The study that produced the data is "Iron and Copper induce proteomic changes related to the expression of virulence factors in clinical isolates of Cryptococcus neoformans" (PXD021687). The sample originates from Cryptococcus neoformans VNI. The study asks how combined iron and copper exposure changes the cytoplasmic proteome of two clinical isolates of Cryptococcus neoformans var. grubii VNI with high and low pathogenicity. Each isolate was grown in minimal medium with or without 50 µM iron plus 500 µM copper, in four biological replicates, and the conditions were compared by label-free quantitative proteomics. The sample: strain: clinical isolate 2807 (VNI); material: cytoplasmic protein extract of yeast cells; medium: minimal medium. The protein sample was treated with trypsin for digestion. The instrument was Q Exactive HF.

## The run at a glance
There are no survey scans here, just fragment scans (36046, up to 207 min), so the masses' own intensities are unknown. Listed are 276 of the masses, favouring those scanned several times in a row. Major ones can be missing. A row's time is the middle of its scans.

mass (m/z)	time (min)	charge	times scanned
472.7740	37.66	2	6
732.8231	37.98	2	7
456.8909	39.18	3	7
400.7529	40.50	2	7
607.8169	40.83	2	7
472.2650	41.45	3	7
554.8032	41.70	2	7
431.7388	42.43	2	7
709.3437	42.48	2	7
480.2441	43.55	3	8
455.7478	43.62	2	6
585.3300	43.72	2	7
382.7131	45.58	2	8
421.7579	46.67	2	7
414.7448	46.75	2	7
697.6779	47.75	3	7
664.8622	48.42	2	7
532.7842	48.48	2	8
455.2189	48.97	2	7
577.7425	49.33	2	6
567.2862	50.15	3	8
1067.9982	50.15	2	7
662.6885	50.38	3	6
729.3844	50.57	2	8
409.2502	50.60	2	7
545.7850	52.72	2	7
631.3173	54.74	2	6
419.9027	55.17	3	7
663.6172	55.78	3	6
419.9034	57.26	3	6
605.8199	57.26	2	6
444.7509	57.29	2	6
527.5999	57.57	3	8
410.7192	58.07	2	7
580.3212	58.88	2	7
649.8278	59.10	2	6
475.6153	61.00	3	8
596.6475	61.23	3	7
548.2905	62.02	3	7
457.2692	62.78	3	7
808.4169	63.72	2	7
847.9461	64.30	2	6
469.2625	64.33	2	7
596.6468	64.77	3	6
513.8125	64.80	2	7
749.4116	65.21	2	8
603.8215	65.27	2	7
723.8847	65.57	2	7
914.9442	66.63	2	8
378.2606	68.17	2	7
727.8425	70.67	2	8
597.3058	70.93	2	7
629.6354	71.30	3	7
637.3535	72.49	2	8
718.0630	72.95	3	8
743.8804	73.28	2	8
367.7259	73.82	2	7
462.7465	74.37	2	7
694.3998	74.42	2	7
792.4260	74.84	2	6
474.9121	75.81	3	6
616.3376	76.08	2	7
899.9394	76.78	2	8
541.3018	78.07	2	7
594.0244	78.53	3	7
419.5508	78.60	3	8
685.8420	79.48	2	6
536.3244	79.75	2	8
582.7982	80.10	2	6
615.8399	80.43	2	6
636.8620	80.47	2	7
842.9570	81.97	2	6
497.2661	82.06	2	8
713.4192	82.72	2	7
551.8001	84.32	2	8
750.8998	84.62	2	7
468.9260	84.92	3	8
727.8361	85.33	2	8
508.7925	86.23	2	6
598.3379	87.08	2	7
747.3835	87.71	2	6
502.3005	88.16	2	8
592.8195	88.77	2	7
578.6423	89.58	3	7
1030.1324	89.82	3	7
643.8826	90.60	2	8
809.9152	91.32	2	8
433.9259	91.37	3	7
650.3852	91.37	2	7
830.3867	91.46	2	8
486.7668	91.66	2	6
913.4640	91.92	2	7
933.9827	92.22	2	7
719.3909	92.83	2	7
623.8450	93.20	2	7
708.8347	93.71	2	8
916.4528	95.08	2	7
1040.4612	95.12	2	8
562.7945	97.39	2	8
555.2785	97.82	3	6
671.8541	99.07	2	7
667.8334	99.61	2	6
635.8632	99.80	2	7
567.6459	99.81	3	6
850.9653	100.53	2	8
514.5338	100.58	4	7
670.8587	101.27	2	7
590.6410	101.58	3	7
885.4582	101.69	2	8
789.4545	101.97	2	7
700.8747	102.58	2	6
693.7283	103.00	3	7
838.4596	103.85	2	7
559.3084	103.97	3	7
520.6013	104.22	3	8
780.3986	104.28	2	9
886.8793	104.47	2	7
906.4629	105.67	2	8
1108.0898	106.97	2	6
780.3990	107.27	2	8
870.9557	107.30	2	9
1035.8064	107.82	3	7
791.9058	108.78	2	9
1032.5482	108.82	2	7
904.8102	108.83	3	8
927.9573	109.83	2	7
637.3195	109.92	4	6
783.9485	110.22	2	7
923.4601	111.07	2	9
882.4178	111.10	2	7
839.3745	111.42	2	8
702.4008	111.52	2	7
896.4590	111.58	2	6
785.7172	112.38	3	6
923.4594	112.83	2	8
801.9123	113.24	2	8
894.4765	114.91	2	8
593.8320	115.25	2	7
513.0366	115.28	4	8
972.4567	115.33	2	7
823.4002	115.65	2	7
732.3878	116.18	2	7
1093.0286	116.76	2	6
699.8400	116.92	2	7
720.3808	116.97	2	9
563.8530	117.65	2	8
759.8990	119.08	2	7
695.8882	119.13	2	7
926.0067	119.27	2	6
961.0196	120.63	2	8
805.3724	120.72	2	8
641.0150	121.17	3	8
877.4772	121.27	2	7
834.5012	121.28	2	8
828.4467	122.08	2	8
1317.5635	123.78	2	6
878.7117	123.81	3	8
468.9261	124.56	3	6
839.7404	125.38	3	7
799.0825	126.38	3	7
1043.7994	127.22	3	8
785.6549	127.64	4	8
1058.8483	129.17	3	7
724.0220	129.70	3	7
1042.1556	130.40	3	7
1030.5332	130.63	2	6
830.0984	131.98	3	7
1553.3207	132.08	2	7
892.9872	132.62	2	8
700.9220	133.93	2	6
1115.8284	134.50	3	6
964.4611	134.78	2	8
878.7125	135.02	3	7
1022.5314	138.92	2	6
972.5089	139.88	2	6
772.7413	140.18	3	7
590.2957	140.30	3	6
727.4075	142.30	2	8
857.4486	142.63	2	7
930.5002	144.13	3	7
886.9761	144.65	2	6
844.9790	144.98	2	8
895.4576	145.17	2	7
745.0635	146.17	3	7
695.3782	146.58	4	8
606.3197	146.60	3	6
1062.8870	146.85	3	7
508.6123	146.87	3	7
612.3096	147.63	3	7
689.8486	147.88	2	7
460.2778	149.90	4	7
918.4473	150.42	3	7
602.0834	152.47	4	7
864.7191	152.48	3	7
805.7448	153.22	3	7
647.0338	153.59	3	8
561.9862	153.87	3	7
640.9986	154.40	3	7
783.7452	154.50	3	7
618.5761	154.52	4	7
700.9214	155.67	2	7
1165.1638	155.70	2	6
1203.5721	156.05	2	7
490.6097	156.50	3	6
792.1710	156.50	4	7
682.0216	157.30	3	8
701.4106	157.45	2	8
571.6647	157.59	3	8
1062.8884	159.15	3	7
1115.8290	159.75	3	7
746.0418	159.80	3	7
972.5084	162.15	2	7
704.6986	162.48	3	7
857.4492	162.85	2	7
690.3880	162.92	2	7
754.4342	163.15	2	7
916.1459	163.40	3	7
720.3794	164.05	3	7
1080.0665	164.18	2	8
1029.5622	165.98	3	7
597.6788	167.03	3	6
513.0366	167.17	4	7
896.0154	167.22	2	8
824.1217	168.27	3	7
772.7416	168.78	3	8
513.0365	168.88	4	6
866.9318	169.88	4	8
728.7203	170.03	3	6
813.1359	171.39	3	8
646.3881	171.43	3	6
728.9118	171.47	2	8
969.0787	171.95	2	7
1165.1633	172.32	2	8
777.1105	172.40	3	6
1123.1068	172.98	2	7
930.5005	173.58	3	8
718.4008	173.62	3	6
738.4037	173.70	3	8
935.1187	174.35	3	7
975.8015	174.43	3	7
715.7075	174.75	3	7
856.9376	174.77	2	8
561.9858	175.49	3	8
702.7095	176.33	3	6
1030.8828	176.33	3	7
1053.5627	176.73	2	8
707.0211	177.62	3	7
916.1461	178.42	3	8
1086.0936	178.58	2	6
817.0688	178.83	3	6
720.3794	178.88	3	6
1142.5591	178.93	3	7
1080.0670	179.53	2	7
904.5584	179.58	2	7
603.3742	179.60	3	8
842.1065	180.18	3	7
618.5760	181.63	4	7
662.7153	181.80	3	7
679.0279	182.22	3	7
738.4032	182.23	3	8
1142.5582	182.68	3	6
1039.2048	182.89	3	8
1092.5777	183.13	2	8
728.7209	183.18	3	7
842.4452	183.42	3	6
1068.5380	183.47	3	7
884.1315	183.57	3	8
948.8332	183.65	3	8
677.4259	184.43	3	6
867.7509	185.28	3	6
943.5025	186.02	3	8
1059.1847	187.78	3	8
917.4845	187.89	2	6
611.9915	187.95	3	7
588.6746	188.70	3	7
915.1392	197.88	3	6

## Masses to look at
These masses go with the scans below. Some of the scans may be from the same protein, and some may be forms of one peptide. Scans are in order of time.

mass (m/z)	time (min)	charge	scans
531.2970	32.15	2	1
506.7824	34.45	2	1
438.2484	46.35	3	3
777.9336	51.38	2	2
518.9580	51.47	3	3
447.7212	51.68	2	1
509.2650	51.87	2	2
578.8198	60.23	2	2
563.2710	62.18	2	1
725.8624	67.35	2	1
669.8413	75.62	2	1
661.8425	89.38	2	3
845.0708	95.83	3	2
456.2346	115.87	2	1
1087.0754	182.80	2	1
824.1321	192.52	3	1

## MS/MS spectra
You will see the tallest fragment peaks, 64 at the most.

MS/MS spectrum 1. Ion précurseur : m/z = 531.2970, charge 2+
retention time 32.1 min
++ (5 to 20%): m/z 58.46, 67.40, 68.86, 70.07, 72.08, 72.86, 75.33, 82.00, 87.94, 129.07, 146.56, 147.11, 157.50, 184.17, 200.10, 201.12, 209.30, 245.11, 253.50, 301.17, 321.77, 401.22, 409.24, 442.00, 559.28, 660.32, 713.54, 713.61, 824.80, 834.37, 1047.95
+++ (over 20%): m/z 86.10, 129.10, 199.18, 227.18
Leading candidate: none found

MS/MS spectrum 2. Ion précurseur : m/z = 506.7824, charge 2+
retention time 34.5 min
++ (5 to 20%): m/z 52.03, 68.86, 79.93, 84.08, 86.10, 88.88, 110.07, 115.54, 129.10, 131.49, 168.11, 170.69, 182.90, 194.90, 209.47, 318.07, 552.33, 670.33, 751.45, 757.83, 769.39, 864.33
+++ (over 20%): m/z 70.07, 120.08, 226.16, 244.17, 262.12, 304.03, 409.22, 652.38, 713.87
Leading candidate: FNVTHAVPK [very high]
Peak identities:
ion	m/z
immonium P	70.07
immonium K-NH3	84.08
immonium H	110.07
immonium F	120.08
y1-H2O	129.10
y2-H2O	226.16
y2	244.17
b2	262.12
int. VTHA	409.22
y6	652.38
b6	670.33
y7	751.45
b7	769.39

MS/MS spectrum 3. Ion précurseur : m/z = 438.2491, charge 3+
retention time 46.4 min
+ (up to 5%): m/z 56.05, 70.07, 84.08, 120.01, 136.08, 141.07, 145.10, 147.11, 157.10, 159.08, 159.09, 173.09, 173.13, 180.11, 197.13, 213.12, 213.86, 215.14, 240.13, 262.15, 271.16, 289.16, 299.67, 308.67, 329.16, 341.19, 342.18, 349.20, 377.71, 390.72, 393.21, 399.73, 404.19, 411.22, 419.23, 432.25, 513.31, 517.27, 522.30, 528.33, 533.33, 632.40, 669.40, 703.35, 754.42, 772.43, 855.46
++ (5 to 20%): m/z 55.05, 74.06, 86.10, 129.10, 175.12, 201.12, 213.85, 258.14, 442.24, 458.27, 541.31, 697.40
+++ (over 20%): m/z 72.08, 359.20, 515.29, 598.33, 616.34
Leading candidate: RGDIVGVTGVPSR [very high]
Peak identities:
ion	m/z
immonium P	70.07
immonium V	72.08
immonium T	74.06
immonium L/I	86.10
int. VG-CO	129.10
int. TG-H2O	141.07
int. VG	157.10
int. TG	159.08
int. VT-CO	173.13
y1	175.12
y3++	180.11
int. VP	197.13
int. VT	201.12
int. GVT-H2O	240.13
int. GVT	258.14
y2	262.15
b5++	271.16
b6++	299.67
y6++	308.67
b3	329.16
y3-H2O	341.19
y3-NH3	342.18
b7++	349.20
y3	359.20
y8-H2O++	377.71
b8-H2O++	390.72
b8++	399.73
b9-H2O++	419.23
precursor-H2O+++	432.25
b4	442.24
y4	458.27
a5	513.31
y5	515.29
b5	541.31
b6	598.33
y6	616.34
a7	669.40
b7	697.40
y8-H2O	754.42
y8	772.43
b9	855.46

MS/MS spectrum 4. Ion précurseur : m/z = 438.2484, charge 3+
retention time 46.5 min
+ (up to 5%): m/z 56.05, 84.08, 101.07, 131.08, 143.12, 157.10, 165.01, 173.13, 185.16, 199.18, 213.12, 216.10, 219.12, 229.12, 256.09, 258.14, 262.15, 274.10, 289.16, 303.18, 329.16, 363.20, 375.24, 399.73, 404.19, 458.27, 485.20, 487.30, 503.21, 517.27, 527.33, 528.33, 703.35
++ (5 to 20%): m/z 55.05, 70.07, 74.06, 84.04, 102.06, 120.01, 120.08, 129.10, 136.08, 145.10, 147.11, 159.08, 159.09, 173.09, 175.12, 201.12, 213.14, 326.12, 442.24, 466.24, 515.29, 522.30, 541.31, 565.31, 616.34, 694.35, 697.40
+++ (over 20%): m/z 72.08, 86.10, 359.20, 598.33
The same precursor as scan 3 and at about the same time. Recurring here: that scan's b7, b8++, y1, y2, y3, y4, y5 and y6.
Leading candidate: RGDIVGVTGVPSR [very high]
Peak identities:
ion	m/z
immonium P	70.07
immonium V	72.08
immonium T	74.06
immonium L/I	86.10
int. VG-CO	129.10
int. TG-CO	131.08
int. VG	157.10
int. TG	159.08
int. VT-CO	173.13
y1	175.12
int. VT	201.12
int. DI	229.12
int. GVT	258.14
y2	262.15
b3	329.16
y3	359.20
b8++	399.73
b4	442.24
y4	458.27
y5	515.29
b5	541.31
b6	598.33
y6	616.34
b7	697.40

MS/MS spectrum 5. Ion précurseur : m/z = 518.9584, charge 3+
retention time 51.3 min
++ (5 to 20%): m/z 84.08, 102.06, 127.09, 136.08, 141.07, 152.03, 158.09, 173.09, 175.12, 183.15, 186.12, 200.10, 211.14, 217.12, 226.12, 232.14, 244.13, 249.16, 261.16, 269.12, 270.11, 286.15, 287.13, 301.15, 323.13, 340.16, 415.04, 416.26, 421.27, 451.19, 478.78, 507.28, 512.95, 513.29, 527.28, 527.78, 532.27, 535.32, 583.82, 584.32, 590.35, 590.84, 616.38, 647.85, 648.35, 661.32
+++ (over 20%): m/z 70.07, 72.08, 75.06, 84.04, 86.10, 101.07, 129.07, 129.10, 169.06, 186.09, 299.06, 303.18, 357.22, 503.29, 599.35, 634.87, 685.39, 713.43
Leading candidate: GQTAQLDKPISLAGR [very high]
Peak identities:
ion	m/z
immonium P	70.07
immonium Q-NH3	84.04
immonium K-NH3	84.08
immonium L/I	86.10
immonium Q	101.07
int. AG	129.07
a2	158.09
b2-NH3	169.06
int. TA	173.09
y1	175.12
int. PI-CO	183.15
b2	186.09
int. AQ	200.10
int. PI	211.14
y2	232.14
int. DK	244.13
b3-H2O	269.12
b3-NH3	270.11
y3-NH3	286.15
b3	287.13
int. QTA	301.15
y3	303.18
b4-H2O	340.16
y7++	357.22
y4	416.26
y8++	421.27
y9++	478.78
y5	503.29
precursor-H2O+++	512.95
precursor-NH3+++	513.29
y10++	535.32
y11-H2O++	590.35
y11-NH3++	590.84
y11++	599.35
y6	616.38
y12++	634.87
y13++	685.39
y7	713.43

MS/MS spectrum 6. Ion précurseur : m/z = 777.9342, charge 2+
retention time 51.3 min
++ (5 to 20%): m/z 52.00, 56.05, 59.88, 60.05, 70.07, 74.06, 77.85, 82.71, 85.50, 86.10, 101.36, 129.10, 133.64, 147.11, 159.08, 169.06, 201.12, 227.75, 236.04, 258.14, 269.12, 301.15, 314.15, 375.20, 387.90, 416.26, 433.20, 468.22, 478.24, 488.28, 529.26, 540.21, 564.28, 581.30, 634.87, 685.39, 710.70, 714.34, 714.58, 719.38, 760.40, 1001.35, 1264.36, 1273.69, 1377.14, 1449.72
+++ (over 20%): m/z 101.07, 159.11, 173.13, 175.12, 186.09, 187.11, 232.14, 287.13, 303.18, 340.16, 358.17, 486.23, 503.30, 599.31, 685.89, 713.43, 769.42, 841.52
Same neutral mass as scan 5, in a different charge state and at about the same time. Recurring here: scan 5's y1, y2, y3, y4, y5, y7, y12++ and y13++.
Leading candidate: GQTAQLDKPISLAGR [very high]
Peak identities:
ion	m/z
immonium S	60.05
immonium P	70.07
immonium T	74.06
immonium L/I	86.10
immonium Q	101.07
b2-NH3	169.06
int. IS-CO	173.13
y1	175.12
b2	186.09
int. IS	201.12
y2	232.14
b3-H2O	269.12
b3	287.13
int. QTA	301.15
y3	303.18
b4-H2O	340.16
b4	358.17
y4	416.26
b5-H2O	468.22
b5	486.23
y5	503.30
b6-H2O	581.30
b6	599.31
y12++	634.87
y13++	685.39
y7	713.43
b7	714.34
precursor-NH3++	769.42
y8	841.52

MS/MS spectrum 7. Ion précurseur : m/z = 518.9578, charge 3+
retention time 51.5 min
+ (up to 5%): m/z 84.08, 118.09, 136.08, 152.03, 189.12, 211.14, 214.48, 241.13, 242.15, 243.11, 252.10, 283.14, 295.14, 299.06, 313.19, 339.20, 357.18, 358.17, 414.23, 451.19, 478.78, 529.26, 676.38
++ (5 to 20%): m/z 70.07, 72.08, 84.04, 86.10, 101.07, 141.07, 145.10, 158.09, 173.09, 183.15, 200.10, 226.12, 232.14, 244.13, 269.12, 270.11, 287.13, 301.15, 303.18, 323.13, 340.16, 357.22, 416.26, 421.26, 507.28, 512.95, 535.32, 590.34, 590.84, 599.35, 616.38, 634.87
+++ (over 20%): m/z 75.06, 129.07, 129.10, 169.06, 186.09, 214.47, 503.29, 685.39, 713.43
Same precursor as scan 5 and at about the same time. The peaks in common include scan 5's y7, y7++, y8++, y9++, y10++, y11++, y12++ and y13++.
Leading candidate: GQTAQLDKPISLAGR [very high]
Peak identities:
ion	m/z
immonium P	70.07
immonium Q-NH3	84.04
immonium K-NH3	84.08
immonium L/I	86.10
immonium Q	101.07
int. AG	129.07
int. TA-CO	145.10
a2	158.09
b2-NH3	169.06
int. TA	173.09
int. PI-CO	183.15
b2	186.09
int. AQ	200.10
int. PI	211.14
y2	232.14
int. QL	242.15
int. DK	244.13
b3-H2O	269.12
b3-NH3	270.11
int. QTA-H2O	283.14
b3	287.13
int. QTA	301.15
y3	303.18
int. AQL	313.19
b4-H2O	340.16
int. QLD	357.18
y7++	357.22
b4	358.17
int. TAQL	414.23
y4	416.26
y8++	421.26
y9++	478.78
y5	503.29
precursor-H2O+++	512.95
y10++	535.32
y11-H2O++	590.34
y11-NH3++	590.84
y11++	599.35
y6	616.38
y12++	634.87
y13-H2O++	676.38
y13++	685.39
y7	713.43

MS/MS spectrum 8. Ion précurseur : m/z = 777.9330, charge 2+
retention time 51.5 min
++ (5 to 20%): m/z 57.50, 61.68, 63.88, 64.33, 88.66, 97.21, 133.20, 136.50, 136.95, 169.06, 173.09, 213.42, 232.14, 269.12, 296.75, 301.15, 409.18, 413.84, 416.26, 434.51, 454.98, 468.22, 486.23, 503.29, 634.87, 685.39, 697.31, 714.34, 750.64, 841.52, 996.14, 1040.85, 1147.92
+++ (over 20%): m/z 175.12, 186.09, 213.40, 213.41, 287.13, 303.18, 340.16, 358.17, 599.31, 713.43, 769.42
Same neutral mass as scan 7, in a different charge state and at about the same time. Recurring here: that scan's b4, y2, y3, y4, y5, y7, y12++ and y13++.
Leading candidate: GQTAQLDKPISLAGR [very high]
Peak identities:
ion	m/z
b2-NH3	169.06
int. TA	173.09
y1	175.12
b2	186.09
y2	232.14
b3-H2O	269.12
b3	287.13
int. QTA	301.15
y3	303.18
b4-H2O	340.16
b4	358.17
y4	416.26
b5-H2O	468.22
b5	486.23
y5	503.29
b6	599.31
y12++	634.87
y13++	685.39
b7-NH3	697.31
y7	713.43
b7	714.34
precursor-NH3++	769.42
y8	841.52

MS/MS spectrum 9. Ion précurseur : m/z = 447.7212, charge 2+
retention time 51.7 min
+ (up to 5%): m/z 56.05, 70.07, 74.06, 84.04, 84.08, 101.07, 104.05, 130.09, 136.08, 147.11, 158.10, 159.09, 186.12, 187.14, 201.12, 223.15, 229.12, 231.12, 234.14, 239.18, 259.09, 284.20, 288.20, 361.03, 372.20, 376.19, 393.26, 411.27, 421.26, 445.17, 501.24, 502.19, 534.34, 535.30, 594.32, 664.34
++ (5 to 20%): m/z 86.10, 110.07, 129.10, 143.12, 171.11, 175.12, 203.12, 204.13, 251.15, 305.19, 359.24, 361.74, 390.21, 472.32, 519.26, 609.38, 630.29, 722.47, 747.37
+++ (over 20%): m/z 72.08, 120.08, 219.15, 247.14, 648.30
Leading candidate: FVEEWGK [very high]
Peak identities:
ion	m/z
immonium V	72.08
immonium E-H2O	84.04
immonium K-NH3	84.08
immonium F	120.08
y1-H2O	129.10
y1-NH3	130.09
y1	147.11
immonium W	159.09
y2-H2O	186.12
int. VE-CO	201.12
y2	204.13
a2	219.15
int. VE	229.12
b2	247.14
int. EE	259.09
y3-H2O	372.20
b3	376.19
y3	390.21
int. EEW	445.17
y4-H2O	501.24
int. EEWG	502.19
y4	519.26
y5-H2O	630.29
y5	648.30
y6	747.37
Probably mixed in: AVLHIALR [z=2] - b2 171.11, y1 175.12, b3 284.20, y2 288.20, y3 359.24, b4 421.26, y4 472.32, b5 534.34, y5 609.38, y6 722.47

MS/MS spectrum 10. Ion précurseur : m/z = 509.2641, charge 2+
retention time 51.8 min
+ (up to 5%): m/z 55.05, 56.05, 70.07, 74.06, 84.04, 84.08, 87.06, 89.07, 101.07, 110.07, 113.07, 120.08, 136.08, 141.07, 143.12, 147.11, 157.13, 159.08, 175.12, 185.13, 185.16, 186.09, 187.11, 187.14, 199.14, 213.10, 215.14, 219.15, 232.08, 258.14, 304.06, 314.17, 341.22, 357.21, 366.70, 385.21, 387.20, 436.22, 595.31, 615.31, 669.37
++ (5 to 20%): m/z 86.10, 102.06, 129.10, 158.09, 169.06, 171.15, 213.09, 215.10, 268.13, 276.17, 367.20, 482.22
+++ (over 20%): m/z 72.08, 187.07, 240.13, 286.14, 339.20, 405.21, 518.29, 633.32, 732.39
Leading candidate: EGVVDLETR [very high]
Peak identities:
ion	m/z
immonium V	72.08
immonium T	74.06
immonium E-H2O	84.04
immonium L/I	86.10
a1	102.06
y1-NH3	158.09
a2	159.08
b2-H2O	169.06
int. VV-CO	171.15
y1	175.12
b2	187.07
int. VD-CO	187.11
int. VV	199.14
int. VD	215.10
a3	258.14
b3-H2O	268.13
y2	276.17
b3	286.14
int. VVD	314.17
a4	357.21
y6++	366.70
b4-H2O	367.20
b4	385.21
y3-H2O	387.20
y3	405.21
b5-H2O	482.22
y4	518.29
b6-H2O	595.31
y5-H2O	615.31
y5	633.32
y6	732.39

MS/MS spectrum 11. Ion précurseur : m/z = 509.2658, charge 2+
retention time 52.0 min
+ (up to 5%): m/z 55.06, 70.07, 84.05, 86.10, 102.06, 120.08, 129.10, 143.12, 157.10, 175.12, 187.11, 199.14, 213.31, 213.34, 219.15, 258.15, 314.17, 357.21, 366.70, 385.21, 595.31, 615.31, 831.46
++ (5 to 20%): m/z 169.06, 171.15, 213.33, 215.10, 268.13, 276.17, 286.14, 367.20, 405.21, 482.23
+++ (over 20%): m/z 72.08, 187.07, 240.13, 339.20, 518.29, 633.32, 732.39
Same precursor as scan 10 and at about the same time. The peaks in common include that scan's b4, y1, y2, y3, y4, y5, y6 and y6++.
Leading candidate: EGVVDLETR [very high]
Peak identities:
ion	m/z
immonium V	72.08
immonium E-H2O	84.05
immonium L/I	86.10
a1	102.06
int. GV-CO	129.10
int. GV	157.10
b2-H2O	169.06
int. VV-CO	171.15
y1	175.12
b2	187.07
int. VD-CO	187.11
int. VV	199.14
int. VD	215.10
a3	258.15
b3-H2O	268.13
y2	276.17
b3	286.14
int. VVD	314.17
a4	357.21
y6++	366.70
b4-H2O	367.20
b4	385.21
y3	405.21
b5-H2O	482.23
y4	518.29
b6-H2O	595.31
y5-H2O	615.31
y5	633.32
y6	732.39
y7	831.46

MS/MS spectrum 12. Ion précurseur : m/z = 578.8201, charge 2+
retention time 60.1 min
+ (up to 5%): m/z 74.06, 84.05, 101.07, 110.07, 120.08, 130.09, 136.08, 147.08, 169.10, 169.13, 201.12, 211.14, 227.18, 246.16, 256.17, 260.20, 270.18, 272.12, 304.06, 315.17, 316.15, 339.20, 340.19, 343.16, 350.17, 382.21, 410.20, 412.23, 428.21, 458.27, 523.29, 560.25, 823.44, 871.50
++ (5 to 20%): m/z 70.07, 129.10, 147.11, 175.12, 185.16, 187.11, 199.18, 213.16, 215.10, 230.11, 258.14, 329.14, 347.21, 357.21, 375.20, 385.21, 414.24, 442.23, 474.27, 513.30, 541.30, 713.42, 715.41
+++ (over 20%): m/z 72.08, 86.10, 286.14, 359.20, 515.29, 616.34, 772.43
Relative to scan 4, this peptide measures about 156.10 Da lighter. The peaks in common include scan 4's y1, y3, y4, y5 and y6. Shifted by that mass: scan 4's b4 to 286.14 (b3 here), b5 to 385.21 (b4 here), b6 to 442.23 (b5 here), b7 to 541.30 (b6 here).
Leading candidate: GDIVGVTGVPSR [very high]
Peak identities:
ion	m/z
immonium P	70.07
immonium V	72.08
immonium T	74.06
immonium L/I	86.10
y1	175.12
int. IV-CO	185.16
int. VT	201.12
int. IV	213.16
int. VGV	256.17
a3	258.14
int. IVG	270.18
b3	286.14
int. GVTG	315.17
a4	357.21
y3	359.20
b4	385.21
a5	414.24
b5	442.23
y4	458.27
a6	513.30
y5	515.29
b6-H2O	523.29
b6	541.30
y6	616.34
y7	715.41
y8	772.43
y9	871.50

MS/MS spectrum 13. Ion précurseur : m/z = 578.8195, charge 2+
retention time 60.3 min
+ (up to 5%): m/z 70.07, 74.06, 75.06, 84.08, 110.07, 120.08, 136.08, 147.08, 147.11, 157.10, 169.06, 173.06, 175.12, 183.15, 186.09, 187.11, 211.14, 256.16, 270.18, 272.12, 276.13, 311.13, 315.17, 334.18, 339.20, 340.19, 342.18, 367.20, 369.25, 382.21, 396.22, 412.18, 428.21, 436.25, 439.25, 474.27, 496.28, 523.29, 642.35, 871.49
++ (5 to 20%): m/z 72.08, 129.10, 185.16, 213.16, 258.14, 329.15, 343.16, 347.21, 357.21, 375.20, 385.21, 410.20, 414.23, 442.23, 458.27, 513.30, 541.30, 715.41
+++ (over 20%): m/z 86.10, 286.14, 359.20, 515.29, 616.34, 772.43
The same precursor as scan 12 and at about the same time. The peaks in common include that scan's y1, y3, y4, y5, y6, y7, y8 and y9.
Leading candidate: GDIVGVTGVPSR [very high]
Peak identities:
ion	m/z
immonium P	70.07
immonium V	72.08
immonium T	74.06
immonium L/I	86.10
int. VG-CO	129.10
int. VG	157.10
b2	173.06
y1	175.12
int. IV-CO	185.16
int. IV	213.16
int. VGV	256.16
a3	258.14
int. IVG	270.18
b3	286.14
int. GVTG	315.17
y3-NH3	342.18
a4	357.21
y3	359.20
b4-H2O	367.20
int. IVGV	369.25
b4	385.21
a5	414.23
y9++	436.25
b5	442.23
y4	458.27
a6	513.30
y5	515.29
b6-H2O	523.29
b6	541.30
y6	616.34
b7	642.35
y7	715.41
y8	772.43
y9	871.49

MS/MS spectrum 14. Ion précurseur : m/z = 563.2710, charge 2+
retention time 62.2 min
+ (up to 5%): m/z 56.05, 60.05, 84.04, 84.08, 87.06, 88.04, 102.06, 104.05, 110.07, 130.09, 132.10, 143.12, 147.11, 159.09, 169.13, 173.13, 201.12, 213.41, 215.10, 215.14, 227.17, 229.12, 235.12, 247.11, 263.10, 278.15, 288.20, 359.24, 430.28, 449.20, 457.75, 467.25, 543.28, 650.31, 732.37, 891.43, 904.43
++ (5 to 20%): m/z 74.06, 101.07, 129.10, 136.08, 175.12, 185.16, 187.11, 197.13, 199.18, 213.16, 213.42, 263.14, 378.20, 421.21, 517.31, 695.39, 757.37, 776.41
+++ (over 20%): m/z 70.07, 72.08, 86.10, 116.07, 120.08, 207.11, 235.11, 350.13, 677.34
Leading candidate: SFDVC[Carbamidomethyl]SAAIR [very high]
Peak identities:
ion	m/z
a1	60.05
immonium V	72.08
immonium L/I	86.10
immonium D	88.04
immonium F	120.08
y1	175.12
int. DV-CO	187.11
a2	207.11
int. DV	215.10
b2	235.11
int. FD	263.10
y2	288.20
b3	350.13
y3	359.24
a4	421.21
y4	430.28
b4	449.20
y5	517.31
y6	677.34
y7	776.41
y8	891.43

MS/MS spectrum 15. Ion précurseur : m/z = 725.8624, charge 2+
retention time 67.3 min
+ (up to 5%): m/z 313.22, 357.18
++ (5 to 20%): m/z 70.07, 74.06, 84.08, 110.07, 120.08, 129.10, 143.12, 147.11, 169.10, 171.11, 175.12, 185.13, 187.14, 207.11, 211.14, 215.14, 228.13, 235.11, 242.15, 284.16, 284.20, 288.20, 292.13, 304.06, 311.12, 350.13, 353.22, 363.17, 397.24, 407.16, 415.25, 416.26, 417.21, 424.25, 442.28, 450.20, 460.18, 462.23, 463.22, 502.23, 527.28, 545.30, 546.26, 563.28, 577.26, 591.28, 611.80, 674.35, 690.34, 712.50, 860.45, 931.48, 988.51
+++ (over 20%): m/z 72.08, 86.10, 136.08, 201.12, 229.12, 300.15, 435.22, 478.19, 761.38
Leading candidate: IDAYGAVSEEQLR [very high]
Peak identities:
ion	m/z
immonium V	72.08
immonium L/I	86.10
immonium Y	136.08
int. AV-CO	143.12
int. AV	171.11
y1	175.12
a2	201.12
int. AY-CO	207.11
int. GAV	228.13
b2	229.12
int. AY	235.11
int. QL	242.15
y2	288.20
int. AYG	292.13
b3	300.15
int. DAY	350.13
int. AYGA	363.17
int. DAYG	407.16
y3	416.26
a4	435.22
b4	463.22
b5-H2O	502.23
y4	545.30
a6	563.28
b6	591.28
y11++	611.80
y5	674.35
b7	690.34
y6	761.38
y7	860.45
y8	931.48
y9	988.51

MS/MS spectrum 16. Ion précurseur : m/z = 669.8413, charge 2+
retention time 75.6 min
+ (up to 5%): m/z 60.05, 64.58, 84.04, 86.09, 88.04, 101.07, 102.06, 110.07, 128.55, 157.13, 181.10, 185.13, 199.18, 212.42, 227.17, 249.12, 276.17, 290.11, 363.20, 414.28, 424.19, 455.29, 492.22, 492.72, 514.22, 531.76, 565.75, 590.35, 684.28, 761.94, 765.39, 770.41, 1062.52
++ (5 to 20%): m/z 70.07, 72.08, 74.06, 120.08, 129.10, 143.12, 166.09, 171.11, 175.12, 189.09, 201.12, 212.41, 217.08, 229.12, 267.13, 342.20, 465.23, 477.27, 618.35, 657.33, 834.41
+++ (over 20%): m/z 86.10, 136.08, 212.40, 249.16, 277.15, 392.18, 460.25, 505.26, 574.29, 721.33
Leading candidate: YLDLIM[Oxidation]NPSTR [very high]
Peak identities:
ion	m/z
immonium S	60.05
immonium P	70.07
immonium T	74.06
immonium L/I	86.10
immonium D	88.04
immonium Y	136.08
y1	175.12
int. ST	189.09
int. LI-CO	199.18
int. LD-CO	201.12
int. LI	227.17
int. LD	229.12
a2	249.16
y2	276.17
b2	277.15
int. LDL	342.20
y3	363.20
b3	392.18
int. LDLI	455.29
y4	460.25
a4	477.27
b4	505.26
y9++	531.76
y5	574.29
a5	590.35
b5	618.35
y6-CH4SO	657.33
y6	721.33
b6	765.39
y7-CH4SO	770.41
y7	834.41
y9	1062.52

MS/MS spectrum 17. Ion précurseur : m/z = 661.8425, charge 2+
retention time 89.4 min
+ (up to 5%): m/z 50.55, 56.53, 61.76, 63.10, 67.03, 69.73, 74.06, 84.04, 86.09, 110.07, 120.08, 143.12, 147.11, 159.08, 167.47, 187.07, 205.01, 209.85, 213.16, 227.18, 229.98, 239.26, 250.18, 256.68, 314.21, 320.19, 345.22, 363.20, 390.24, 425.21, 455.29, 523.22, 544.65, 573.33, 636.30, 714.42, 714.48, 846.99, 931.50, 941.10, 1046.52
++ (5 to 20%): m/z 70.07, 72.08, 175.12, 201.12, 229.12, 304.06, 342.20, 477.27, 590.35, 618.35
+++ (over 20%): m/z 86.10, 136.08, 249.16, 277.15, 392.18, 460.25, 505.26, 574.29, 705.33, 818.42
Against scan 16, the neutral mass is about 16.00 Da lighter. Shared peaks include scan 16's b2, b3, b4, b5, y1, y3, y4 and y5. Moved by the same mass: scan 16's y6 to 705.33, y7 to 818.42, y9 to 1046.52.
Leading candidate: YLDLIMNPSTR [very high]
Peak identities:
ion	m/z
immonium P	70.07
immonium T	74.06
immonium L/I	86.10
immonium Y	136.08
y1	175.12
int. LD-CO	201.12
int. LI	227.18
int. LD	229.12
a2	249.16
b2	277.15
int. LDL	342.20
y3	363.20
b3	392.18
int. LDLI	455.29
y4	460.25
a4	477.27
b4	505.26
y5	574.29
a5	590.35
b5	618.35
y6	705.33
y7	818.42
y8	931.50
y9	1046.52

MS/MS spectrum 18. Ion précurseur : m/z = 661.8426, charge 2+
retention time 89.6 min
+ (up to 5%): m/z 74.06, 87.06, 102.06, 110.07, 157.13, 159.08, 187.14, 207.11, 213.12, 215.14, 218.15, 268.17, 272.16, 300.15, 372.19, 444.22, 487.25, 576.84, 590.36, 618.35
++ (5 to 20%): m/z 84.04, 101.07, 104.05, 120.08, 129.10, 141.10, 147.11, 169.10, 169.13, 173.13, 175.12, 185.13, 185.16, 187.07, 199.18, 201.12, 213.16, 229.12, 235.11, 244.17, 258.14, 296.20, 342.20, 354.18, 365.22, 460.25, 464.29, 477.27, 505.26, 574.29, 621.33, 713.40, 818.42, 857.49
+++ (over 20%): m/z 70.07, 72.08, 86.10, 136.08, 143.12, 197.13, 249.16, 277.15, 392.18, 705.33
Same precursor as scan 17 and at about the same time. The peaks in common include that scan's b3, b4, b5, y1, y4, y5, y6 and y7.
Leading candidate: YLDLIMNPSTR [very high]
Peak identities:
ion	m/z
immonium P	70.07
immonium T	74.06
immonium L/I	86.10
immonium N	87.06
immonium M	104.05
immonium Y	136.08
y1	175.12
int. LD-CO	201.12
int. LD	229.12
a2	249.16
b2	277.15
int. LDL	342.20
b3	392.18
y4	460.25
a4	477.27
b4-H2O	487.25
b4	505.26
y5	574.29
a5	590.36
b5	618.35
y6	705.33
y7	818.42

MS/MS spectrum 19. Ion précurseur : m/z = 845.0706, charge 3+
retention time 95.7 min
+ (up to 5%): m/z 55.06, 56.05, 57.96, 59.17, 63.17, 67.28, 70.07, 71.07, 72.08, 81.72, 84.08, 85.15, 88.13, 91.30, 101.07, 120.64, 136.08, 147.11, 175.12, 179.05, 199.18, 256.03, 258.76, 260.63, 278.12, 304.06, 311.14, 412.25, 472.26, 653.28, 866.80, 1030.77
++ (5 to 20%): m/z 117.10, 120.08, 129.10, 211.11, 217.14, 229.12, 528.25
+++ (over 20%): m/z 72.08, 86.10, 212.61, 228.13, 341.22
Leading candidate: VQIMAQAQNATSLEEYLDTHDR [low]
Peak identities:
ion	m/z
immonium V	72.08
immonium L/I	86.10
immonium Q	101.07
immonium Y	136.08
y1	175.12
b2-NH3	211.11
b2	228.13
int. LD	229.12
b3	341.22
b4	472.26
y4	528.25

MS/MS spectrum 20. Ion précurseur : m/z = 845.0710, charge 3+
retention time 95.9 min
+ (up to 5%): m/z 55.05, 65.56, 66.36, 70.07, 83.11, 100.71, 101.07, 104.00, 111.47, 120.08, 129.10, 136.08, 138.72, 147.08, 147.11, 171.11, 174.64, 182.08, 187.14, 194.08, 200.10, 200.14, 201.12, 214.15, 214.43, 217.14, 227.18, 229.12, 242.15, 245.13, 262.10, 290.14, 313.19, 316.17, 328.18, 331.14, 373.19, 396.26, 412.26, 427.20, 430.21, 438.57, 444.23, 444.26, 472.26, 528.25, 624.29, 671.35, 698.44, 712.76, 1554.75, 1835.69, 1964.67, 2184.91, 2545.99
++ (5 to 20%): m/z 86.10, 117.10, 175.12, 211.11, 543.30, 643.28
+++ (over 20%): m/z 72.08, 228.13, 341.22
Leading candidate: VQIMAQAQNATSLEEYLDTHDR [high]
Peak identities:
ion	m/z
immonium V	72.08
immonium L/I	86.10
immonium Q	101.07
immonium Y	136.08
y1	175.12
int. AQ	200.10
a2	200.14
int. SL	201.12
b2-NH3	211.11
int. QI-CO	214.15
int. IM-CO	217.14
b2	228.13
int. LD	229.12
int. QI	242.15
int. IM	245.13
y2	290.14
int. IMA	316.17
int. MAQ	331.14
b3	341.22
int. QIM	373.19
y3	427.20
int. QIMA	444.23
a4	444.26
b4	472.26
y4	528.25
b5	543.30
y5	643.28
b6	671.35

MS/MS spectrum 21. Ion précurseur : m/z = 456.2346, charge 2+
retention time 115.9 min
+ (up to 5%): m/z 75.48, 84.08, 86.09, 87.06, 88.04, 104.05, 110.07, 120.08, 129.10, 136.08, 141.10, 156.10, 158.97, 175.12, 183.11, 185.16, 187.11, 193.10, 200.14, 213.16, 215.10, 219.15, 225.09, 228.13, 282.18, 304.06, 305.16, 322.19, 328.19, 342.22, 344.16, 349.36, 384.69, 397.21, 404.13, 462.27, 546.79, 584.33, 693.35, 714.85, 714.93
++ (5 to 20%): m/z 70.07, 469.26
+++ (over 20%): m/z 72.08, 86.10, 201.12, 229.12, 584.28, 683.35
Leading candidate: DLVDFFR [very high]
Peak identities:
ion	m/z
immonium V	72.08
immonium L/I	86.10
a1	88.04
immonium F	120.08
y1	175.12
int. LV-CO	185.16
int. VD-CO	187.11
a2	201.12
int. LV	213.16
int. VD	215.10
b2	229.12
y2-NH3	305.16
y2	322.19
b3	328.19
y3	469.26
y4	584.28
y5	683.35

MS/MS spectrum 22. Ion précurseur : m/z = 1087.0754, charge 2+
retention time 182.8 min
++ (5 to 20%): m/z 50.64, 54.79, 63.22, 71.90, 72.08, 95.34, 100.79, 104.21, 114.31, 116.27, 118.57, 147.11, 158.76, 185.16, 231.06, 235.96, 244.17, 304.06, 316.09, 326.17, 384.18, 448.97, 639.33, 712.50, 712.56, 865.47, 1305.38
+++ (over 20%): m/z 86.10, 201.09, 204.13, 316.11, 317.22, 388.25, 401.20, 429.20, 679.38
Leading candidate: EATAC[Carbamidomethyl]PAEILRQPGFLSKGK [low]
Peak identities:
ion	m/z
immonium L/I	86.10
y1	147.11
b2	201.09
y2	204.13

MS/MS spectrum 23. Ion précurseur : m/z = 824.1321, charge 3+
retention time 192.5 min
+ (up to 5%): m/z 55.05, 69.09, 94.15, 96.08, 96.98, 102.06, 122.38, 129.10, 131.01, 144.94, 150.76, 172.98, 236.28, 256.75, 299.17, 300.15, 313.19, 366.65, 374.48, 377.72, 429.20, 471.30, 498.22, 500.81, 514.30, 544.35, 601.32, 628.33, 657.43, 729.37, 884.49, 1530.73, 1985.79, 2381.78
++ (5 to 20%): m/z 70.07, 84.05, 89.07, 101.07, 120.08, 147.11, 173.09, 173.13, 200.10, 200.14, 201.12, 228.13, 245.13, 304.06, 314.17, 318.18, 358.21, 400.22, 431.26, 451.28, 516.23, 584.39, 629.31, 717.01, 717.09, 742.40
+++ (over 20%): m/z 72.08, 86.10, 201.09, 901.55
Leading candidate: AELDSLLSIESLAQVPFLILGNK [very high]
Peak identities:
ion	m/z
immonium P	70.07
immonium V	72.08
immonium E-H2O	84.05
immonium L/I	86.10
immonium Q	101.07
immonium E	102.06
immonium F	120.08
y1-H2O	129.10
y1	147.11
a2	173.09
int. SL-CO	173.13
int. AQ	200.10
int. QV-CO	200.14
b2	201.09
int. SL	201.12
int. QV	228.13
int. PF	245.13
int. AQV	299.17
int. LAQ	313.19
b3	314.17
y3	318.18
int. PFL	358.21
int. SLAQ	400.22
b4	429.20
y4	431.26
y8++	451.28
int. PFLI	471.30
b5-H2O	498.22
y9++	500.81
b5	516.23
y5	544.35
a6	601.32
b6	629.31
y6	657.43
b7	742.40
y8	901.55

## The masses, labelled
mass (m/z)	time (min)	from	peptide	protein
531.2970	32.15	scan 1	unlabelled	-
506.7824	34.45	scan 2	FNVTHAVPK	Lysine--tRNA ligase (J9VU49)
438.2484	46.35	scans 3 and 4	RGDIVGVTGVPSR	Lysine--tRNA ligase (J9VU49)
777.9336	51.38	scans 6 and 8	GQTAQLDKPISLAGR	Lysine--tRNA ligase (J9VU49)
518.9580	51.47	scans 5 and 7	GQTAQLDKPISLAGR	Lysine--tRNA ligase (J9VU49)
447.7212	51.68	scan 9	FVEEWGK	Lysine--tRNA ligase (J9VU49)
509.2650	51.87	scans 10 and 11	EGVVDLETR	Lysine--tRNA ligase (J9VU49)
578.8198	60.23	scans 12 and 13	GDIVGVTGVPSR	Lysine--tRNA ligase (J9VU49)
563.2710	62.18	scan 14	SFDVC[Carbamidomethyl]SAAIR	Anaphase-promoting complex subunit 4 WD40 domain-containing protein (J9VLW3)
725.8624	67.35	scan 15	IDAYGAVSEEQLR	Small COPII coat GTPase SAR1 (J9VL79)
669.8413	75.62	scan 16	YLDLIM[Oxidation]NPSTR	Lysine--tRNA ligase (J9VU49)
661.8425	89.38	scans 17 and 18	YLDLIMNPSTR	Lysine--tRNA ligase (J9VU49)
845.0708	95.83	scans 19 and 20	VQIMAQAQNATSLEEYLDTHDR	Lysine--tRNA ligase (J9VU49)
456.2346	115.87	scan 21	DLVDFFR	Anaphase-promoting complex subunit 4 WD40 domain-containing protein (J9VLW3)
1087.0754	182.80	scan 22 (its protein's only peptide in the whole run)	EATAC[Carbamidomethyl]PAEILRQPGFLSKGK (uncertain)	Kinesin family member 20/23 (J9VNC9), if the peptide is right (rests on one peptide)
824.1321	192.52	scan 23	AELDSLLSIESLAQVPFLILGNK	Small COPII coat GTPase SAR1 (J9VL79)

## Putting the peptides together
- Scans 2, 3, 4, 5, 6, 7, 8, 9, 10, 11, 12, 13, 16, 17, 18 and 20: 8 peptides of Lysine--tRNA ligase (CNAG_04179, J9VU49). These scans cover residues 125-140, 147-161, 184-205, 208-220, 247-255 and 260-270 of its 630 residues. Scan 19 may belong here too.
- Scans 14 and 21: 2 peptides of Anaphase-promoting complex subunit 4 WD40 domain-containing protein (CNAG_07453, J9VLW3). These scans cover residues 159-165 and 520-529 of its 600 residues.
- Scans 15 and 23: 2 peptides of Small COPII coat GTPase SAR1 (CNAG_03853, J9VL79). These scans cover residues 108-143 of its 189 residues.